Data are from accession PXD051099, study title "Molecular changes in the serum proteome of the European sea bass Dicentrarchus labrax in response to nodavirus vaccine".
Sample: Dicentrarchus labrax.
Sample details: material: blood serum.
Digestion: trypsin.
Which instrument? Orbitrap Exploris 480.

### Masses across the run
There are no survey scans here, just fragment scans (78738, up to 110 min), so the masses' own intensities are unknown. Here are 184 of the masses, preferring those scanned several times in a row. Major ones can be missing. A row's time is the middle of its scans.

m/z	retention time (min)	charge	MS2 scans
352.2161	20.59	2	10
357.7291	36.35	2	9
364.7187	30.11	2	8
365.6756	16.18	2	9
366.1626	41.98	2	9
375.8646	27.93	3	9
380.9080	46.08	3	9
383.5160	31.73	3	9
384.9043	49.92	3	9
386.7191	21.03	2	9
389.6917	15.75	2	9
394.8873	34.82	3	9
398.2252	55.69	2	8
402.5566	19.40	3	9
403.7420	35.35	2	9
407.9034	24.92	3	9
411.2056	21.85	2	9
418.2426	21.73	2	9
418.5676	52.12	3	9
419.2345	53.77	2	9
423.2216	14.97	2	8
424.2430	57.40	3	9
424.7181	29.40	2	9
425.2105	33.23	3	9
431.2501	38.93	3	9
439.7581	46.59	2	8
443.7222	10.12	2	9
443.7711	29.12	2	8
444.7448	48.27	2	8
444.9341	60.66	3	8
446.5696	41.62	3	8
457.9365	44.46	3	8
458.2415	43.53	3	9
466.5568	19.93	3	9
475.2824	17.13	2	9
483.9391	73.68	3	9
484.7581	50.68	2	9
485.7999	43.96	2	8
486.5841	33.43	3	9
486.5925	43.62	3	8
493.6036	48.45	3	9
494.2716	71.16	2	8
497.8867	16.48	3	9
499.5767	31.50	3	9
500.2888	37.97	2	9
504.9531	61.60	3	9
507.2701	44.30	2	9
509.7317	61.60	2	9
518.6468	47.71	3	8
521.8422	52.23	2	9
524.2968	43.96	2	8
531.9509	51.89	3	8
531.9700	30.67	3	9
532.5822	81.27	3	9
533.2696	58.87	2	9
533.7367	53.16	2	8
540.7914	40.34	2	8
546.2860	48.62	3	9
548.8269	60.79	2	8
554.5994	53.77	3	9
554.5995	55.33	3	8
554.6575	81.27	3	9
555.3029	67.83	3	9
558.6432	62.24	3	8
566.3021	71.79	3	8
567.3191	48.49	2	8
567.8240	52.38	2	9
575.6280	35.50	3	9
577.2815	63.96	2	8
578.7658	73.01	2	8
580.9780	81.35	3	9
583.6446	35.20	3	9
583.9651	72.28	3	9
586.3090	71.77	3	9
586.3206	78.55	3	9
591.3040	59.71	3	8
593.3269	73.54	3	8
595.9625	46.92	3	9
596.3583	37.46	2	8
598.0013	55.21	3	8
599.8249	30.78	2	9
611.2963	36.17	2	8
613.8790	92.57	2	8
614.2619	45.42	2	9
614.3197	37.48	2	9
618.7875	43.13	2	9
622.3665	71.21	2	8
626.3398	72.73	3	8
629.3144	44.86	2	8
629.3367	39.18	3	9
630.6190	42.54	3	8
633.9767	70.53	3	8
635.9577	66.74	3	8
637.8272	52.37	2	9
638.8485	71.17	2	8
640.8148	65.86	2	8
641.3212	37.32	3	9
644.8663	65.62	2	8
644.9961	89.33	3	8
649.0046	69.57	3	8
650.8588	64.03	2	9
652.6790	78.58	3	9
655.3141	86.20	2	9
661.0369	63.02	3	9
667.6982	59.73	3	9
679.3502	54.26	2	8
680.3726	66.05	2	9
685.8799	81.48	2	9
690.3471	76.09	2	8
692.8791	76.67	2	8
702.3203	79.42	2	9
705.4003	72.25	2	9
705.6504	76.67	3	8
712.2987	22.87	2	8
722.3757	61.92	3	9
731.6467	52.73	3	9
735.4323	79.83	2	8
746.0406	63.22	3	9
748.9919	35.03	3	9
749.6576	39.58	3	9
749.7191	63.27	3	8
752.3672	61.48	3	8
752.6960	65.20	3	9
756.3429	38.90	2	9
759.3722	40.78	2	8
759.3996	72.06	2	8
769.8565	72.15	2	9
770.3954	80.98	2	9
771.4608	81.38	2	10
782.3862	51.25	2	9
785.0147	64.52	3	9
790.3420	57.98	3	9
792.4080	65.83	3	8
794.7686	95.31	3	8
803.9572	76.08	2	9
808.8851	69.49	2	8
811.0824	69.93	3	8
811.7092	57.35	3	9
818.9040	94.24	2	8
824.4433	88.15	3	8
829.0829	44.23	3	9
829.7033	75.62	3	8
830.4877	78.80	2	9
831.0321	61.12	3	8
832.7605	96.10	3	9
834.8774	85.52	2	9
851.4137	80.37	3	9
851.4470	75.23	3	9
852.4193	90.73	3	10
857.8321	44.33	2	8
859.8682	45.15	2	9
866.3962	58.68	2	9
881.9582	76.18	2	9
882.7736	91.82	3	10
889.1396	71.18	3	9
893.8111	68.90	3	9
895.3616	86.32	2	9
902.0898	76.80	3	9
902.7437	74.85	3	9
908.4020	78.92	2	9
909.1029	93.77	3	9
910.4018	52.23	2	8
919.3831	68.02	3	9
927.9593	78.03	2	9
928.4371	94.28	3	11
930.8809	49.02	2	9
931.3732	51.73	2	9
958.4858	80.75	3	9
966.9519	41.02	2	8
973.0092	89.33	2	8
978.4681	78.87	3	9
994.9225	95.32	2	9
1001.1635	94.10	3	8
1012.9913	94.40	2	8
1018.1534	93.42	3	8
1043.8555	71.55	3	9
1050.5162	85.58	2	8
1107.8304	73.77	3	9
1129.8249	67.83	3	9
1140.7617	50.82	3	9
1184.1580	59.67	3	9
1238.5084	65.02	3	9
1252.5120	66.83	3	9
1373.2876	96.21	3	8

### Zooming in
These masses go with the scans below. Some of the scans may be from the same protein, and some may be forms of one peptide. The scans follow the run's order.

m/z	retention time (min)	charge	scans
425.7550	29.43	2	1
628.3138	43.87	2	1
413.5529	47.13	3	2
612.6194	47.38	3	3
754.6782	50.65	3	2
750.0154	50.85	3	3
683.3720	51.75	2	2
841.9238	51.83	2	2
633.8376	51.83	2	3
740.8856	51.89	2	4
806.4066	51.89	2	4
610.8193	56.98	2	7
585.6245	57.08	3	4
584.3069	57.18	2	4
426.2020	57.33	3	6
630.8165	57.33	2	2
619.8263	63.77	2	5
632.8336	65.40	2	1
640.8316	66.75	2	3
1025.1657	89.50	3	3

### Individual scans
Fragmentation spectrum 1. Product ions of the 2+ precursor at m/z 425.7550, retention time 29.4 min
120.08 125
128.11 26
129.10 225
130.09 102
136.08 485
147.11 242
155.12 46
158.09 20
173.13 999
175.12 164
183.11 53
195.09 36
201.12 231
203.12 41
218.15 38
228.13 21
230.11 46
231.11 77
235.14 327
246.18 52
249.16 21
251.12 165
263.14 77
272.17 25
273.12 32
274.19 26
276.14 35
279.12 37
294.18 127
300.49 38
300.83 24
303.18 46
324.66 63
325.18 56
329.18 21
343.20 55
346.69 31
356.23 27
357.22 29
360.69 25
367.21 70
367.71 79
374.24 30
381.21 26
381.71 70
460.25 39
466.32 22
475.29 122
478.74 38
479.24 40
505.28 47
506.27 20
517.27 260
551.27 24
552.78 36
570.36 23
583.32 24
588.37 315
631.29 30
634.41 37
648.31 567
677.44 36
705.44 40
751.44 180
Candidate sequences:
1) VYLTQVK	99%
Fragment assignments:
y1-H2O: 129.10
y1-NH3: 130.09
imm. Y: 136.08
y1: 147.11
a2: 235.14
y2: 246.18
b2: 263.14
int TQV: 329.18
int LTQ: 343.20
y3-H2O: 356.23
y3-NH3: 357.22
y6-NH3++: 367.71
y3: 374.24
y4: 475.29
y5-H2O: 570.36
y5: 588.37
y6: 751.44

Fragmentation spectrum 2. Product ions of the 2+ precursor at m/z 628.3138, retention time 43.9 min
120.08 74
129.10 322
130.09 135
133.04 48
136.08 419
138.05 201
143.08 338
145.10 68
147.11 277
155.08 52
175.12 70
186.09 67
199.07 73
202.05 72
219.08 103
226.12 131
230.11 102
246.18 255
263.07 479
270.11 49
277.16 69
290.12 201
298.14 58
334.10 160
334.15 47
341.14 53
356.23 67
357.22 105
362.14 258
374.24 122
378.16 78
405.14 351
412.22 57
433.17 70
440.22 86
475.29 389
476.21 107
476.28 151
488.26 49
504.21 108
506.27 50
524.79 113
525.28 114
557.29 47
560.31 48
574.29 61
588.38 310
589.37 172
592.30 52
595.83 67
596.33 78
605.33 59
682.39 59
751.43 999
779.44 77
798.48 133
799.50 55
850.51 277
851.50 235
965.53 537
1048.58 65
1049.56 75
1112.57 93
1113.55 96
Candidate sequences:
1) AAM(ox)DVYLTQVK isolated at M+1	90%
Fragment assignments:
y1-H2O: 129.10
y1-NH3: 130.09
imm. Y: 136.08
b2: 143.08
y1: 147.11
int AM(ox): 219.08
b3-CH4SO: 226.12
int TQ: 230.11
y2: 246.18
int M(ox)D: 263.07
int YL: 277.16
b3: 290.12
b4-CH4SO: 341.14
y3-H2O: 356.23
y3-NH3: 357.22
int M(ox)DV: 362.14
y3: 374.24
b4: 405.14
b5-CH4SO: 440.22
y4: 475.29
b5: 504.21
y5: 588.38
y10++: 592.30
precursor-CH4SO++: 595.83
precursor-CH4SO++ M+1: 596.33
y6: 751.43
y7: 850.51
y8: 965.53
y9: 1112.57

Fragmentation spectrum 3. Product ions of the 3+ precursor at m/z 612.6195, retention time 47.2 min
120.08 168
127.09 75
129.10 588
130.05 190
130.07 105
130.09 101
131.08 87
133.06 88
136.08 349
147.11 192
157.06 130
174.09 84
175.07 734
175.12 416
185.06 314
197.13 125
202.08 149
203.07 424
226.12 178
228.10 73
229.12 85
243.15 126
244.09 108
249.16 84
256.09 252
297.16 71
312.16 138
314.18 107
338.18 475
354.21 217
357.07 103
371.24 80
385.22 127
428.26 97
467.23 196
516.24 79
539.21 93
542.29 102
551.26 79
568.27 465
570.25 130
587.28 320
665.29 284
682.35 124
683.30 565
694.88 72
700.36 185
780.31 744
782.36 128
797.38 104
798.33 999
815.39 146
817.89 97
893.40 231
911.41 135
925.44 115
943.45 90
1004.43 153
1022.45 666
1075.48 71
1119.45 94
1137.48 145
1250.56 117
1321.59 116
Candidate sequences:
1) DSANKALDQLD(-h2o)DTEYR	75%
2) other	25%
Fragment assignments:
imm. Y: 136.08
a2: 175.07
y1: 175.12
b2-H2O: 185.06
b2: 203.07
int LD: 229.12
int NK: 243.15
int DQ: 244.09
b3-H2O: 256.09
int ANK: 314.18
y2: 338.18
int ANKA: 385.22
y3: 467.23
b5: 516.24
y4: 568.27
b6-NH3: 570.25
b6: 587.28
y5-H2O: 665.29
b7-H2O: 682.35
y5: 683.30
b7: 700.36
y6: 780.31
b8-H2O: 797.38
b8: 815.39
y7: 893.40
b9-H2O: 925.44
b9: 943.45
y8-NH3: 1004.43
y9-NH3: 1119.45
b12-H2O: 1250.56

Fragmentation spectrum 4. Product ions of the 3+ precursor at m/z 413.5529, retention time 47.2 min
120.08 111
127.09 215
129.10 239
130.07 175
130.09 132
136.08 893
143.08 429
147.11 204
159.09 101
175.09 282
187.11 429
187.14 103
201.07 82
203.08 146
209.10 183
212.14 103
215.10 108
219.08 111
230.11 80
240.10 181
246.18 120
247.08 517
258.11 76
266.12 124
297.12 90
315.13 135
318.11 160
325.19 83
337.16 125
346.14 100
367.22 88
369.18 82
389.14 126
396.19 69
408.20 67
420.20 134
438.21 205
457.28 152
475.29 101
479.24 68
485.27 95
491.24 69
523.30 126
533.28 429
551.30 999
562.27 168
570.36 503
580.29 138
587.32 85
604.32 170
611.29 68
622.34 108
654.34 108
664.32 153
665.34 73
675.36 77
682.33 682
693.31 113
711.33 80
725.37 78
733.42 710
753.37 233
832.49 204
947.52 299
Relative to scan 1, the neutral mass is about 388.14 Da heavier. Recurring here: scan 1's y1, y2 and y4.
Candidate sequences:
1) AAMDVYLTQVK	98%
Fragment assignments:
y1-H2O: 129.10
y1-NH3: 130.09
imm. Y: 136.08
b2: 143.08
y1: 147.11
y2: 246.18
int AMD: 318.11
int MDV: 346.14
y6-H2O++: 367.22
y4-H2O: 457.28
y4: 475.29
y5-H2O: 570.36
y6-H2O: 733.42
y7-H2O: 832.49
y8-H2O: 947.52

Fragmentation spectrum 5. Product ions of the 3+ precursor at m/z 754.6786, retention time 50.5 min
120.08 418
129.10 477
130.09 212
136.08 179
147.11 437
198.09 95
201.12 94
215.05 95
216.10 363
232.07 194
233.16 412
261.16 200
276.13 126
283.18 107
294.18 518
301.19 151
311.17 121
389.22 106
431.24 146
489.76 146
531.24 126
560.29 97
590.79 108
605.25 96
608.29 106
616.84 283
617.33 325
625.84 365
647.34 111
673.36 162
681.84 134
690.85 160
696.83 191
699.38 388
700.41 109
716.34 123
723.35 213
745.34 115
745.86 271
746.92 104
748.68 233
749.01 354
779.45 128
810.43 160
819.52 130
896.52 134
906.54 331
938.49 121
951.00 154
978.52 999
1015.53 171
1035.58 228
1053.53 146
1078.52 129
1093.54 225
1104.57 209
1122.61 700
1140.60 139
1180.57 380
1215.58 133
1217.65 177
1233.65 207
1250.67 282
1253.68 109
Candidate sequences:
1) DSANKALDQLDDTEYRELK, carrying a calcium ion in place of two protons (+37.947 Da) at an undetermined site	40%
2) other	60%
Fragment assignments:
y1-H2O: 129.10
y1-NH3: 130.09
imm. Y: 136.08
y1: 147.11
b11++: 605.25
y11-NH3++: 696.83
y18+++: 716.34
precursor-H2O+++: 748.68
precursor-NH3+++: 749.01
y7: 938.49
y8: 1053.53

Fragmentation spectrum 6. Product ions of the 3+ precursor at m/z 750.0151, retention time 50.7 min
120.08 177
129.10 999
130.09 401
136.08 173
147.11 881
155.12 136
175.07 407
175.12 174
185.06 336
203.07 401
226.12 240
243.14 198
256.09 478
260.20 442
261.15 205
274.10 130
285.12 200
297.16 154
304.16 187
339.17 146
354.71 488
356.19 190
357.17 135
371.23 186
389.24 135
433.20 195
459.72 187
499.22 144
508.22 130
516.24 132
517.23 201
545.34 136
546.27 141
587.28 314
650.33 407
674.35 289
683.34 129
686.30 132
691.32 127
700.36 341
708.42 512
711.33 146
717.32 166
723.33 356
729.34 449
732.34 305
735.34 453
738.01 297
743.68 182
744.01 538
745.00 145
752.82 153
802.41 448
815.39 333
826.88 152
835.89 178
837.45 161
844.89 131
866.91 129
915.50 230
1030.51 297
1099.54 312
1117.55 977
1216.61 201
Candidate sequences:
1) DSANKALDQLDDTEYRELK + an aluminium ion in place of three protons (+23.958 Da) (site open)	90%
Fragment assignments:
y1-H2O: 129.10
y1-NH3: 130.09
imm. Y: 136.08
y1: 147.11
a2: 175.07
b2-H2O: 185.06
b2: 203.07
int NK: 243.14
b3-H2O: 256.09
y2: 260.20
b3: 274.10
y5++: 354.71
int LDQ: 357.17
y3-H2O: 371.23
y3: 389.24
b5-NH3: 499.22
b5: 516.24
y4: 545.34
b6: 587.28
b7-NH3: 683.34
b7: 700.36
y11++: 717.32
precursor-H2O+++: 744.01
b8: 815.39
y6: 837.45
y14++: 866.91

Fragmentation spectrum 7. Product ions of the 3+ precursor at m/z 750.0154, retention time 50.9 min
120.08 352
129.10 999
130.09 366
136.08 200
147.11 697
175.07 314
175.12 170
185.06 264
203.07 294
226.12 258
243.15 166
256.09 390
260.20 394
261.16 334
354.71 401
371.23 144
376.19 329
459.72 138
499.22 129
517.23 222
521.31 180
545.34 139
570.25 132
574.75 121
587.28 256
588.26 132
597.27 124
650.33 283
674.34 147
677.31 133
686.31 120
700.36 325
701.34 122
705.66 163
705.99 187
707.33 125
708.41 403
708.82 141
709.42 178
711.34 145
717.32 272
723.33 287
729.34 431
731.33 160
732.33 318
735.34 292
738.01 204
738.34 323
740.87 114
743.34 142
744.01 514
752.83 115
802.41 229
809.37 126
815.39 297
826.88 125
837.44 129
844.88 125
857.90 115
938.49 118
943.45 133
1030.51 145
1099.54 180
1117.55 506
Same precursor as scan 6 and at about the same time. A modification may sit on another residue here, which would move the fragments between the two sites. Recurring here: scan 6's b7, b8, y1, y2, y4, y5++, y6 and y11++.
Candidate sequences:
1) DSANKALDQLDDTEYRELK and an aluminium ion in place of three protons (+23.958 Da), position not fixed by the fragments	90%
Fragment assignments:
y1-H2O: 129.10
y1-NH3: 130.09
imm. Y: 136.08
y1: 147.11
a2: 175.07
b2-H2O: 185.06
b2: 203.07
int NK: 243.15
b3-H2O: 256.09
y2: 260.20
y5++: 354.71
y3-H2O: 371.23
b5-NH3: 499.22
y4: 545.34
b6-NH3: 570.25
b6: 587.28
b7: 700.36
y5: 708.41
y11-NH3++: 708.82
y11++: 717.32
precursor-H2O+++: 744.01
b8: 815.39
y6: 837.44
y14-H2O++: 857.90
y7: 938.49
b9: 943.45

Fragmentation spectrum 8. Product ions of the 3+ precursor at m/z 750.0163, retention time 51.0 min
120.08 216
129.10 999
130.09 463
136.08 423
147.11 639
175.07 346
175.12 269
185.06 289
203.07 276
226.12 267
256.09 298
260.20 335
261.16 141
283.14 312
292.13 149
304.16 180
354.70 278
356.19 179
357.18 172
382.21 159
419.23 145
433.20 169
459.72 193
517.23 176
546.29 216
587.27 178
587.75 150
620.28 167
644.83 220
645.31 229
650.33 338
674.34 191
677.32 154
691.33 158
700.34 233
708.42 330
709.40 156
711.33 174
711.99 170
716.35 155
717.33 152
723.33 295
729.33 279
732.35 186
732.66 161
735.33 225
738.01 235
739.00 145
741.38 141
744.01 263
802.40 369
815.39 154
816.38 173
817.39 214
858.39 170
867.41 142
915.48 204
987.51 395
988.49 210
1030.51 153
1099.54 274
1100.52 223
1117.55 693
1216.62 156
Candidate sequences: none found

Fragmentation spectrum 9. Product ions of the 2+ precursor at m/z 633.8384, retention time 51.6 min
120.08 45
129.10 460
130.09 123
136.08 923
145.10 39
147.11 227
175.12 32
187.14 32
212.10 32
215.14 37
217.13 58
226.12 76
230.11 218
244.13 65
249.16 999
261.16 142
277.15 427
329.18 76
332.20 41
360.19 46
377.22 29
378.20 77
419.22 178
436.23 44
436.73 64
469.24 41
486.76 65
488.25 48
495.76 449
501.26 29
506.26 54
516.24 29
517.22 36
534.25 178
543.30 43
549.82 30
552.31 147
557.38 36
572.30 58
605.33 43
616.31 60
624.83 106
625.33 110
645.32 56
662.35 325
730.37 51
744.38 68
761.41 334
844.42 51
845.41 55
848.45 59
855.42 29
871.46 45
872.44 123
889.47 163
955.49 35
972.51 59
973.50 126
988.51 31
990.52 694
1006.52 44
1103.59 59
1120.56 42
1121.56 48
Candidate sequences:
1) YLTQVKDSANK	99%
Fragment assignments:
y1-H2O: 129.10
y1-NH3: 130.09
imm. Y: 136.08
y1: 147.11
int LT-CO: 187.14
int TQ-H2O: 212.10
int LT: 215.14
int TQ: 230.11
y2-NH3: 244.13
a2: 249.16
y2: 261.16
b2: 277.15
int TQV: 329.18
y3: 332.20
b3-H2O: 360.19
b3: 378.20
y4: 419.22
y8-H2O++: 436.23
y8-NH3++: 436.73
y9-H2O++: 486.76
b4-H2O: 488.25
y9++: 495.76
b4: 506.26
y5-H2O: 516.24
y5-NH3: 517.22
y5: 534.25
y10-H2O++: 543.30
y10++: 552.31
b5: 605.33
precursor-H2O++: 624.83
precursor-H2O++ M+1: 625.33
y6-NH3: 645.32
y6: 662.35
y7-NH3: 744.38
y7: 761.41
b7: 848.45
y8-H2O: 871.46
y8-NH3: 872.44
y8: 889.47
y9-H2O: 972.51
y9-NH3: 973.50
b9-H2O: 988.51
y9: 990.52
b9: 1006.52
b10: 1120.56
b10 M+1: 1121.56

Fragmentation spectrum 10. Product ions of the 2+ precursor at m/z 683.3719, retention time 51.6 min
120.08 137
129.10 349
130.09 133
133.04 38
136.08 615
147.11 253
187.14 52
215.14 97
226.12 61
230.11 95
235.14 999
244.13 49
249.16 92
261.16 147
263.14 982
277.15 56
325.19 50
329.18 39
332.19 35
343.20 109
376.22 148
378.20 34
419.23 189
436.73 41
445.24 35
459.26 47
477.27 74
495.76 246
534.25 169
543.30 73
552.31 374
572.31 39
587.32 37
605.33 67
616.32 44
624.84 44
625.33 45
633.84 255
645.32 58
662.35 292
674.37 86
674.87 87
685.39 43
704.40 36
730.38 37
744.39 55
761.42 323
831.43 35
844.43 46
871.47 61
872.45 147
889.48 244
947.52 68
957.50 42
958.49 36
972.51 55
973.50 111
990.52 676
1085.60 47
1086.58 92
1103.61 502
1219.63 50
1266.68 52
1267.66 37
Against scan 9, this peptide measures about 99.07 Da heavier. Shared peaks include scan 9's y4, y5, y6, y7, y8, y9, y9++ and y10++. Moved by the same mass: that scan's b2 to 376.22 (b3 here), b3 to 477.27 (b4 here), b4 to 605.33 (b5 here), b5 to 704.40 (b6 here), b7 to 947.52 (b8 here).
Candidate sequences:
1) VYLTQVKDSANK	99%
Fragment assignments:
y1-H2O: 129.10
y1-NH3: 130.09
imm. Y: 136.08
y1: 147.11
int LT-CO: 187.14
int LT: 215.14
int TQ: 230.11
a2: 235.14
y2-NH3: 244.13
int YL-CO: 249.16
y2: 261.16
b2: 263.14
int YL: 277.15
int LTQ-H2O: 325.19
int TQV: 329.18
y3: 332.19
int LTQ: 343.20
b3: 376.22
int YLT: 378.20
y4: 419.23
y8-NH3++: 436.73
y8++: 445.24
b4-H2O: 459.26
b4: 477.27
y9++: 495.76
y5: 534.25
y10-H2O++: 543.30
y10++: 552.31
b5-H2O: 587.32
b5: 605.33
y11-H2O++: 624.84
y11-NH3++: 625.33
y11++: 633.84
y6-NH3: 645.32
y6: 662.35
precursor-H2O++: 674.37
precursor-NH3++: 674.87
b6: 704.40
y7-NH3: 744.39
y7: 761.42
y8-H2O: 871.47
y8-NH3: 872.45
y8: 889.48
b8: 947.52
y9-H2O: 972.51
y9-NH3: 973.50
y9: 990.52
y10-H2O: 1085.60
y10-NH3: 1086.58
y10: 1103.61
b11: 1219.63
y11: 1266.68

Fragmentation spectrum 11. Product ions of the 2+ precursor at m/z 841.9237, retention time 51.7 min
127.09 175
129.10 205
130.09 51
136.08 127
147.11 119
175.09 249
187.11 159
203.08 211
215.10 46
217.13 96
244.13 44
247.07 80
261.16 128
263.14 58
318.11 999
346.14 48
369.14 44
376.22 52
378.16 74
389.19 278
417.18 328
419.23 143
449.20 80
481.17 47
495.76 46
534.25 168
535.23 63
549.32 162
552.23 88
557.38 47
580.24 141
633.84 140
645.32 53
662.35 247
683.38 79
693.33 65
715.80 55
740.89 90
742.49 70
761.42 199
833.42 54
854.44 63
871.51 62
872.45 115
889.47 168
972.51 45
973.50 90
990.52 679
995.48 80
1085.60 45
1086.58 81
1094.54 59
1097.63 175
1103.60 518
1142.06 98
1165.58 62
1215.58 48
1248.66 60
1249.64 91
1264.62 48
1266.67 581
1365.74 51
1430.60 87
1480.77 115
Compared with scan 10, this peptide measures about 317.10 Da heavier. The peaks in common include scan 10's y6, y7, y8, y9, y9++, y10, y11 and y11++. Shifted by that mass: that scan's b2 to 580.24 (b5 here), b3 to 693.33 (b6 here), b8 to 1264.62 (b11 here).
Candidate sequences:
1) AMDVYLTQVKDSANK	99%
Fragment assignments:
y1-H2O: 129.10
y1-NH3: 130.09
imm. Y: 136.08
y1: 147.11
a2: 175.09
int DV-CO: 187.11
b2: 203.08
int DV: 215.10
y2-NH3: 244.13
int MD: 247.07
y2: 261.16
int VY: 263.14
b3: 318.11
int MDV: 346.14
int VYL: 376.22
a4: 389.19
b4: 417.18
y4: 419.23
y9++: 495.76
y5: 534.25
b5: 580.24
y11++: 633.84
y6-NH3: 645.32
y6: 662.35
y12++: 683.38
b6: 693.33
y13++: 740.89
y7: 761.42
precursor-NH3++: 833.42
y8-NH3: 872.45
y8: 889.47
y9-H2O: 972.51
y9-NH3: 973.50
y9: 990.52
y10-H2O: 1085.60
y10-NH3: 1086.58
y10: 1103.60
y11-H2O: 1248.66
y11-NH3: 1249.64
b11: 1264.62
y11: 1266.67
y12: 1365.74
y13: 1480.77

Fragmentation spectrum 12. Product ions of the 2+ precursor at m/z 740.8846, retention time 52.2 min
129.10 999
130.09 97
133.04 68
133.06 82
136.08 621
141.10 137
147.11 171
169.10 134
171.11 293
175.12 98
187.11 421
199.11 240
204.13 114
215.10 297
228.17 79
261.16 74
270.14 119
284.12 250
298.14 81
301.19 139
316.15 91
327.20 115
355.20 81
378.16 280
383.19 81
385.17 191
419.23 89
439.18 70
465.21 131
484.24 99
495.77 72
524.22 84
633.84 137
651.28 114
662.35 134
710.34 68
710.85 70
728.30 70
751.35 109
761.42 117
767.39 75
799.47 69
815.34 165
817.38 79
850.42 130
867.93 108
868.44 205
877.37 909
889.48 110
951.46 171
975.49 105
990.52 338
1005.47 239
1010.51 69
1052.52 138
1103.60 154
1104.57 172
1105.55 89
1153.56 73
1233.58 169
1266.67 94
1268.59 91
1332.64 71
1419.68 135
Against scan 10, this peptide measures about 115.03 Da heavier. The peaks in common include that scan's y6, y7, y8, y9, y9++, y10, y11 and y11++. Shifted by that mass: scan 10's b2 to 378.16 (b3 here).
Candidate sequences:
1) DVYLTQVKDSANK	99%
Fragment assignments:
y1-H2O: 129.10
y1-NH3: 130.09
imm. Y: 136.08
y1: 147.11
a2: 187.11
b2: 215.10
y2: 261.16
b3: 378.16
y4: 419.23
y9++: 495.77
y11++: 633.84
y6: 662.35
y7: 761.42
y8: 889.48
y9: 990.52
y10: 1103.60
y11: 1266.67

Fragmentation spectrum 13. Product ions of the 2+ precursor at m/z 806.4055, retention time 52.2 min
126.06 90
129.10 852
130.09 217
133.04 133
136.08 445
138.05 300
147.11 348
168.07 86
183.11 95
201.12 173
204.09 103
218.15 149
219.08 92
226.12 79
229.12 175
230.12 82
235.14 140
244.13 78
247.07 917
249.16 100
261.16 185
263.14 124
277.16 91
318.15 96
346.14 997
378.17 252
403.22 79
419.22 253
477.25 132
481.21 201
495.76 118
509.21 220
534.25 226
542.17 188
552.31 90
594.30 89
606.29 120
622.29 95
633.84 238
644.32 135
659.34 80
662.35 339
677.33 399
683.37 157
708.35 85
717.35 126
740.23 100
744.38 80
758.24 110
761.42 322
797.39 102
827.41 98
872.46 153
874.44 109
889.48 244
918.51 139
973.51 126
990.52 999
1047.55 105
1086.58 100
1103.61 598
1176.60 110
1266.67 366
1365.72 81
Compared with scan 11, this peptide measures about 71.04 Da lighter. The peaks in common include that scan's y7, y8, y9, y9++, y10, y11, y11++ and y12++. Moved by the same mass: that scan's b3 to 247.07 (b2 here), b4 to 346.14 (b3 here), b5 to 509.21 (b4 here), b6 to 622.29 (b5 here).
Candidate sequences:
1) MDVYLTQVKDSANK	99%
Fragment assignments:
y1-H2O: 129.10
y1-NH3: 130.09
imm. Y: 136.08
y1: 147.11
a2: 219.08
int TQ: 230.12
int VY-CO: 235.14
y2-NH3: 244.13
b2: 247.07
int YL-CO: 249.16
y2: 261.16
int VY: 263.14
int YL: 277.16
a3: 318.15
b3: 346.14
y4: 419.22
a4: 481.21
y9++: 495.76
b4: 509.21
y5: 534.25
y10++: 552.31
a5: 594.30
b5: 622.29
y11++: 633.84
y6: 662.35
y12++: 683.37
y7: 761.42
y8: 889.48
y9: 990.52
y10-NH3: 1086.58
y10: 1103.61
y11: 1266.67

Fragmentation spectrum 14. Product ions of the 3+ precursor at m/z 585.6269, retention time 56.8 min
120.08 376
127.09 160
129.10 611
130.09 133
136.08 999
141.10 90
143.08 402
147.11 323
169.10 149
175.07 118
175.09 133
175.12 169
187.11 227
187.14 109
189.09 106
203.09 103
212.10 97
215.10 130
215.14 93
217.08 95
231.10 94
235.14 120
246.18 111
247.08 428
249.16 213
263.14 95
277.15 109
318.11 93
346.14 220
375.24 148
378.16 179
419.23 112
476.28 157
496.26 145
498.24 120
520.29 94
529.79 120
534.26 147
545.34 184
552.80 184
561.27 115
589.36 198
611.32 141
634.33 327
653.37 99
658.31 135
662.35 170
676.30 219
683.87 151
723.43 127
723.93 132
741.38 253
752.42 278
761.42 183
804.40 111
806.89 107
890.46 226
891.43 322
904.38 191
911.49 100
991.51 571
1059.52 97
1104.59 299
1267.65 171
Against scan 11, this peptide measures about 72.03 Da heavier. Shared peaks include that scan's y1, y4, y5, y6 and y7.
Candidate sequences:
1) AAMDVYLTQ(deam)VKDSANK	99%
Fragment assignments:
y1-H2O: 129.10
y1-NH3: 130.09
imm. Y: 136.08
b2: 143.08
y1: 147.11
int AM-CO: 175.09
int DV-CO: 187.11
int LT-CO: 187.14
int AM: 203.09
int DV: 215.10
int LT: 215.14
int TQ(deam): 231.10
int VY-CO: 235.14
int MD: 247.08
int YL-CO: 249.16
int VY: 263.14
int YL: 277.15
int AMD: 318.11
int MDV: 346.14
int DVY: 378.16
y4: 419.23
y9++: 496.26
y5: 534.26
y10++: 552.80
y11++: 634.33
y6: 662.35
y12++: 683.87
y13++: 741.38
y7: 761.42
y14++: 806.89
y8: 890.46
y9: 991.51
y10: 1104.59
y11: 1267.65

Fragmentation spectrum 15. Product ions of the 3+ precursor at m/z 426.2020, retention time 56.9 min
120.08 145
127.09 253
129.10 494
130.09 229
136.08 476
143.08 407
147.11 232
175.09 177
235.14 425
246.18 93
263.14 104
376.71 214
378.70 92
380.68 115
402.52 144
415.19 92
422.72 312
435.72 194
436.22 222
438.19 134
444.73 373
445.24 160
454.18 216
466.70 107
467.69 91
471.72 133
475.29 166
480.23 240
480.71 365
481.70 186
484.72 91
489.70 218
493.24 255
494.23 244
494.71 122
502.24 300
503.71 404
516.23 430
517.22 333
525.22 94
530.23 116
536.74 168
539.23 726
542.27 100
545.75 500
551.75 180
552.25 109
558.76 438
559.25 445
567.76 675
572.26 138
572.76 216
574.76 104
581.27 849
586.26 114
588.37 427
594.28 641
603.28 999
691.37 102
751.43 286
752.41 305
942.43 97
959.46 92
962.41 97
Against scan 4, the neutral mass is about 37.95 Da heavier. The peaks in common include that scan's b2, y1, y2 and y4.
Candidate sequences:
1) AAMDVYLTQVK plus a calcium ion in place of two protons (+37.947 Da), site not determined	90%
Fragment assignments:
y1-H2O: 129.10
y1-NH3: 130.09
imm. Y: 136.08
b2: 143.08
y1: 147.11
y2: 246.18
y10+++: 402.52
y4: 475.29
y8-H2O++: 493.24
y8++: 502.24
y9-H2O++: 558.76
y9-NH3++: 559.25
y9++: 567.76
y5: 588.37
y10-H2O++: 594.28
y10++: 603.28
y6: 751.43

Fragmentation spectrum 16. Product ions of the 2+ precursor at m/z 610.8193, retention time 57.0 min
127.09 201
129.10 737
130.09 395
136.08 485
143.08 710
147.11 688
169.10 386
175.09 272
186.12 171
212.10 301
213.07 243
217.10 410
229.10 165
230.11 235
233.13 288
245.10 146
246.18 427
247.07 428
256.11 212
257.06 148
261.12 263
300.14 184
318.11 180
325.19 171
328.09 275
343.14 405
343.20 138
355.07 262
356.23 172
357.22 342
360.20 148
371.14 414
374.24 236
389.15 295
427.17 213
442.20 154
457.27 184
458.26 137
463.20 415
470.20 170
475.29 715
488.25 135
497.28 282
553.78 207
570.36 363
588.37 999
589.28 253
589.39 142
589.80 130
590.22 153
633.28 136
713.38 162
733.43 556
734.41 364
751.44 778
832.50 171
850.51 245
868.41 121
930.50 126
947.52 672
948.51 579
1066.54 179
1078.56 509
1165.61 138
Against scan 4, this peptide measures about 18.01 Da lighter. Recurring here: that scan's b2, y1, y2 and y4.
Candidate sequences:
1) AAMD(-h2o)VYLTQVK	90%
Fragment assignments:
y1-H2O: 129.10
y1-NH3: 130.09
imm. Y: 136.08
b2: 143.08
y1: 147.11
int TQ-H2O: 212.10
int TQ: 230.11
y2: 246.18
b3-H2O: 256.11
int LTQ-H2O: 325.19
a4: 343.14
int LTQ: 343.20
y3-H2O: 356.23
y3-NH3: 357.22
b4: 371.14
y3: 374.24
y4-H2O: 457.27
y4-NH3: 458.26
b5: 470.20
y4: 475.29
y5-H2O: 570.36
y5: 588.37
b6: 633.28
y6-H2O: 733.43
y6-NH3: 734.41
y6: 751.44
y7: 850.51
y8-NH3: 930.50
y8: 947.52
y9: 1078.56

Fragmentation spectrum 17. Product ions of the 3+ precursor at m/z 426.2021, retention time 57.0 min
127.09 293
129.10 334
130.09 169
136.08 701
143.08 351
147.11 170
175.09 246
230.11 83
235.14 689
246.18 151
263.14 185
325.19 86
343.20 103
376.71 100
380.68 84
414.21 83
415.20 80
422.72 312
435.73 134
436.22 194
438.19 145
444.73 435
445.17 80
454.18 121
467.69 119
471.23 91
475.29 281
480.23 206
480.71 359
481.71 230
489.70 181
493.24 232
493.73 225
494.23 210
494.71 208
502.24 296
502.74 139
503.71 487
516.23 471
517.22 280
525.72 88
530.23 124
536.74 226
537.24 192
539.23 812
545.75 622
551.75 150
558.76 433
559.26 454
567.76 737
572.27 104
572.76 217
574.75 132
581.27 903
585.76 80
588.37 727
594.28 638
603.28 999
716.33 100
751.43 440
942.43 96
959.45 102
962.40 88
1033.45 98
Same precursor as scan 15 and at about the same time. Shared peaks include that scan's y1, y2, y4, y5, y6, y8++, y9++ and y10++.
Candidate sequences:
1) AAMDVYLTQVK and a calcium ion in place of two protons (+37.947 Da), position not fixed by the fragments	90%
Fragment assignments:
y1-H2O: 129.10
y1-NH3: 130.09
imm. Y: 136.08
b2: 143.08
y1: 147.11
y2: 246.18
int LTQ-H2O: 325.19
int LTQ: 343.20
y4: 475.29
y8-H2O++: 493.24
y8-NH3++: 493.73
y8++: 502.24
y9-H2O++: 558.76
y9-NH3++: 559.26
y9++: 567.76
y5: 588.37
y10-H2O++: 594.28
y10++: 603.28
y6: 751.43

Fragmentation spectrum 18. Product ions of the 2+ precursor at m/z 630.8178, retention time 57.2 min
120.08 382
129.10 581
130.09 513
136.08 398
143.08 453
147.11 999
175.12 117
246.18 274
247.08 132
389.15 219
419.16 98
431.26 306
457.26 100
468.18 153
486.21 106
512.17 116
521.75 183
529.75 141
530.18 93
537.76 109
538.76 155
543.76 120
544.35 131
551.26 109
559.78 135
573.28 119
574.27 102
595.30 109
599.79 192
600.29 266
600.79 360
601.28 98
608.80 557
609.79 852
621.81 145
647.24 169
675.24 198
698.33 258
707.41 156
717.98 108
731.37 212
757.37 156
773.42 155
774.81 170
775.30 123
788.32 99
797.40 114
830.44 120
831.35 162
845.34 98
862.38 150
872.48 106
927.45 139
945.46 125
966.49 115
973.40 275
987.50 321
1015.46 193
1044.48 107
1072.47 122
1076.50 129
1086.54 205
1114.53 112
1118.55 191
Candidate sequences: no peptide assigned

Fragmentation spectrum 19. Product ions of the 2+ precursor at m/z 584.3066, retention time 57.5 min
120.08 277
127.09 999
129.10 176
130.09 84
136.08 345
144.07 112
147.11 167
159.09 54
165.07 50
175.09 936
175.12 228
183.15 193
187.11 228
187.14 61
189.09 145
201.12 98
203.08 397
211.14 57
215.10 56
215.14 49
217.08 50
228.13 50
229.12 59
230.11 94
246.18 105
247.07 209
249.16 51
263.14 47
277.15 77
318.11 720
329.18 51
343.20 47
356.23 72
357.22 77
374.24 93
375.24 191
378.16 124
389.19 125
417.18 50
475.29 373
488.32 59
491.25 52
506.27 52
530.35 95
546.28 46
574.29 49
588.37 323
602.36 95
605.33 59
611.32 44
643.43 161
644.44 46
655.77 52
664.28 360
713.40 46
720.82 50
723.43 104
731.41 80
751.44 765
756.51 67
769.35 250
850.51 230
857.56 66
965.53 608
Relative to scan 4, the neutral mass is about 71.04 Da lighter. The peaks in common include that scan's y1, y2 and y4.
Candidate sequences:
1) AMDVYLTQVK	99%
Fragment assignments:
y1-H2O: 129.10
y1-NH3: 130.09
imm. Y: 136.08
y1: 147.11
a2: 175.09
int DV-CO: 187.11
int LT-CO: 187.14
b2: 203.08
int DV: 215.10
int LT: 215.14
int QV: 228.13
int TQ: 230.11
y2: 246.18
int MD: 247.07
int YL-CO: 249.16
int VY: 263.14
int YL: 277.15
b3: 318.11
int TQV: 329.18
y3-H2O: 356.23
y3-NH3: 357.22
y3: 374.24
a4: 389.19
b4: 417.18
y4: 475.29
int DVYL: 491.25
y5: 588.37
y6: 751.44
y7: 850.51
y8: 965.53

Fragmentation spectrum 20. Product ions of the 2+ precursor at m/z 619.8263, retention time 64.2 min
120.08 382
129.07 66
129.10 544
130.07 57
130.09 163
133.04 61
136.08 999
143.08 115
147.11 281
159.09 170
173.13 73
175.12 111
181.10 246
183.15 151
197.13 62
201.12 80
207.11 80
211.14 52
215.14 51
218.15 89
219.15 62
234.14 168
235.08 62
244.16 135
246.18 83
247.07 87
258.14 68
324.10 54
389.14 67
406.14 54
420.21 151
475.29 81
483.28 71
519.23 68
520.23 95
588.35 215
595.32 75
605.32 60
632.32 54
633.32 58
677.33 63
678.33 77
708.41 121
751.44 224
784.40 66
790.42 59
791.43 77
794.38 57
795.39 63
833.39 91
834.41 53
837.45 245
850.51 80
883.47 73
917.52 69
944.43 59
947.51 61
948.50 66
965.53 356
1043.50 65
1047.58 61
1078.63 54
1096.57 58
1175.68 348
Same neutral mass as scan 4, in a different charge state, but 17 min later. Recurring here: scan 4's b2, y1, y2 and y4.
Candidate sequences:
1) AAMDVYLTQVK	99%
Fragment assignments:
y1-H2O: 129.10
y1-NH3: 130.09
imm. Y: 136.08
b2: 143.08
y1: 147.11
y2: 246.18
y4: 475.29
y8++: 483.28
y6: 751.44
y7: 850.51
y8-H2O: 947.51
y8-NH3: 948.50
y8: 965.53
y9: 1096.57

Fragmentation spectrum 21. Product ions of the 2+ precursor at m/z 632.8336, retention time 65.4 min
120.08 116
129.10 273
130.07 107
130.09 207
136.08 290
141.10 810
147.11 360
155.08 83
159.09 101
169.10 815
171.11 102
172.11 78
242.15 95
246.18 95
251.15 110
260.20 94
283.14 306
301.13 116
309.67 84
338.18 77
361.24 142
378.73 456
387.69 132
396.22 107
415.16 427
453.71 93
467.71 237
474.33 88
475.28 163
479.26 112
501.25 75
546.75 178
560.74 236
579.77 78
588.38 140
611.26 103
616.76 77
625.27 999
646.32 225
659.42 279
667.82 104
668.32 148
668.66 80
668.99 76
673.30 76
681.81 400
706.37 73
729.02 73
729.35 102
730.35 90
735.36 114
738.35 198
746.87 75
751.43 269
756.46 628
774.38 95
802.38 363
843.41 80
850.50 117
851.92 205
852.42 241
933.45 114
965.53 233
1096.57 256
Against scan 20, this peptide measures about 26.01 Da heavier. The peaks in common include scan 20's y1, y2, y6, y7, y8 and y9. Moved by the same mass: that scan's b2 to 169.10.
Candidate sequences:
1) (+26)-AAMDVYLTQVK	85%
2) other	15%
Fragment assignments:
y1-H2O: 129.10
y1-NH3: 130.09
imm. Y: 136.08
a2: 141.10
y1: 147.11
b2: 169.10
y2: 246.18
b4: 415.16
y5: 588.38
y6: 751.43
y7: 850.50
y8: 965.53
y9: 1096.57

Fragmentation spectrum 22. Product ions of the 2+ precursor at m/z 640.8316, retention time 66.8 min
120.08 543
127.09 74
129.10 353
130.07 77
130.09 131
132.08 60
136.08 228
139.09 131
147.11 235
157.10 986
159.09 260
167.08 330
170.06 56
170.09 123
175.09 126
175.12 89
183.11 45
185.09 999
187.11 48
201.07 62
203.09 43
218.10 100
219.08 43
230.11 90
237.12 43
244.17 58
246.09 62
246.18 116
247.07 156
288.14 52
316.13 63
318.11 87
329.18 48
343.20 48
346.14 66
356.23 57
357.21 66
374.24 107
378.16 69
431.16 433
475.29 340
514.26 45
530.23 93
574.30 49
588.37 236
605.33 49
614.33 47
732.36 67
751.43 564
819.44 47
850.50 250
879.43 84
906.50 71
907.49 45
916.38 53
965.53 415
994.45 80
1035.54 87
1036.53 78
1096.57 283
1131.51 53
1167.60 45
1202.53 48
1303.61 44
Compared with scan 20, the neutral mass is about 42.01 Da heavier. The peaks in common include scan 20's y1, y2, y4, y6, y7, y8 and y9. Shifted by that mass: scan 20's b2 to 185.09.
Candidate sequences:
1) (ac)-AAMDVYLTQVK	90%
Fragment assignments:
y1-H2O: 129.10
y1-NH3: 130.09
imm. Y: 136.08
y1: 147.11
a2: 157.10
b2-H2O: 167.08
int AM-CO: 175.09
b2: 185.09
int AM: 203.09
int MD-CO: 219.08
int TQ: 230.11
y2: 246.18
int MD: 247.07
a3: 288.14
b3: 316.13
int TQV: 329.18
int LTQ: 343.20
int MDV: 346.14
y3-NH3: 357.21
y3: 374.24
b4: 431.16
y4: 475.29
b5: 530.23
y5: 588.37
y6: 751.43
y7: 850.50
y8: 965.53
y9: 1096.57
y10: 1167.60

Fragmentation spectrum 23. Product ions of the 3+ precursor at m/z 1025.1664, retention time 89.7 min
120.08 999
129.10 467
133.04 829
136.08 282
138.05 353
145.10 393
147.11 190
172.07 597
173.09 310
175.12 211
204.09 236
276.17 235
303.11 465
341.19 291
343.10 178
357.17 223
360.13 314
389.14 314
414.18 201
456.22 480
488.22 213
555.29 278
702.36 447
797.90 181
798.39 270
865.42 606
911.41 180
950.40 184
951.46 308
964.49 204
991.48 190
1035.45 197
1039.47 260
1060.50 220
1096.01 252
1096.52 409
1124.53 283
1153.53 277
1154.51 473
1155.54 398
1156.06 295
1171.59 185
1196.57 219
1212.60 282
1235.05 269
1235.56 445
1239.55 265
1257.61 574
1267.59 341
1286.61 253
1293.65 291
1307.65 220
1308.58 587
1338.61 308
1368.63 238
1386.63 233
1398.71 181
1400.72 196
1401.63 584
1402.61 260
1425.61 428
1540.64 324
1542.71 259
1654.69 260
Candidate sequences:
1) AAMDVYLTQVKDSANKALDQLDDTEYR	90%
Fragment assignments:
imm. Y: 136.08
y1: 175.12
b4: 389.14
b5: 488.22
b8: 865.42
y7: 911.41
y17++: 991.48
y8: 1039.47
y19-H2O++: 1096.01
y19-NH3++: 1096.52
y9: 1154.51
y10: 1267.59
y22++: 1293.65
y11: 1338.61
b25++: 1368.63

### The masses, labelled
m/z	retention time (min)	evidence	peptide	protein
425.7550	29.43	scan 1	VYLTQVK	Apolipoprotein A-I (A0A8P4GDQ8)
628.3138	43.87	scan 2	AAM(ox)DVYLTQVK isolated at M+1	Apolipoprotein A-I (A0A8P4GDQ8)
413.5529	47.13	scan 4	AAMDVYLTQVK	Apolipoprotein A-I (A0A8P4GDQ8)
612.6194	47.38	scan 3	DSANKALDQLD(-h2o)DTEYR (uncertain)	Apolipoprotein A-I (A0A8P4GDQ8), if the peptide is right
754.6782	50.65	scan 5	DSANKALDQLDDTEYRELK with a calcium ion in place of two protons (+37.947 Da) (unlocalised) (only a guess)	Apolipoprotein A-I (A0A8P4GDQ8), if the peptide is right
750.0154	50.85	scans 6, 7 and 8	DSANKALDQLDDTEYRELK, carrying an aluminium ion in place of three protons (+23.958 Da) at an undetermined site	Apolipoprotein A-I (A0A8P4GDQ8)
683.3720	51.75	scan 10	VYLTQVKDSANK	Apolipoprotein A-I (A0A8P4GDQ8)
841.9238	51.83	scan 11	AMDVYLTQVKDSANK	Apolipoprotein A-I (A0A8P4GDQ8)
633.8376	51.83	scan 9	YLTQVKDSANK	Apolipoprotein A-I (A0A8P4GDQ8)
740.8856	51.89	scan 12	DVYLTQVKDSANK	Apolipoprotein A-I (A0A8P4GDQ8)
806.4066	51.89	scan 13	MDVYLTQVKDSANK	Apolipoprotein A-I (A0A8P4GDQ8)
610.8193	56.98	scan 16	AAMD(-h2o)VYLTQVK	Apolipoprotein A-I (A0A8P4GDQ8)
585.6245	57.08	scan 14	AAMDVYLTQ(deam)VKDSANK	Apolipoprotein A-I (A0A8P4GDQ8)
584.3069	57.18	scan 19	AMDVYLTQVK	Apolipoprotein A-I (A0A8P4GDQ8)
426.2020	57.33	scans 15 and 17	AAMDVYLTQVK and a calcium ion in place of two protons (+37.947 Da), position not fixed by the fragments	Apolipoprotein A-I (A0A8P4GDQ8)
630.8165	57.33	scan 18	unlabelled	-
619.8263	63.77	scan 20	AAMDVYLTQVK	Apolipoprotein A-I (A0A8P4GDQ8)
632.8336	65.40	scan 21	(+26)-AAMDVYLTQVK	Apolipoprotein A-I (A0A8P4GDQ8)
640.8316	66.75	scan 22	(ac)-AAMDVYLTQVK	Apolipoprotein A-I (A0A8P4GDQ8)
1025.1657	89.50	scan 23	AAMDVYLTQVKDSANKALDQLDDTEYR	Apolipoprotein A-I (A0A8P4GDQ8)

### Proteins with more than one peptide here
- Scans 1, 2, 4, 6, 7, 9, 10, 11, 12, 13, 14, 15, 16, 17, 19, 20, 21, 22 and 23: 11 peptides of Apolipoprotein A-I (LOC127362115, A0A8P4GDQ8). These scans cover residues 34-63 of its 263 residues. Scans 3 and 5 may belong here too.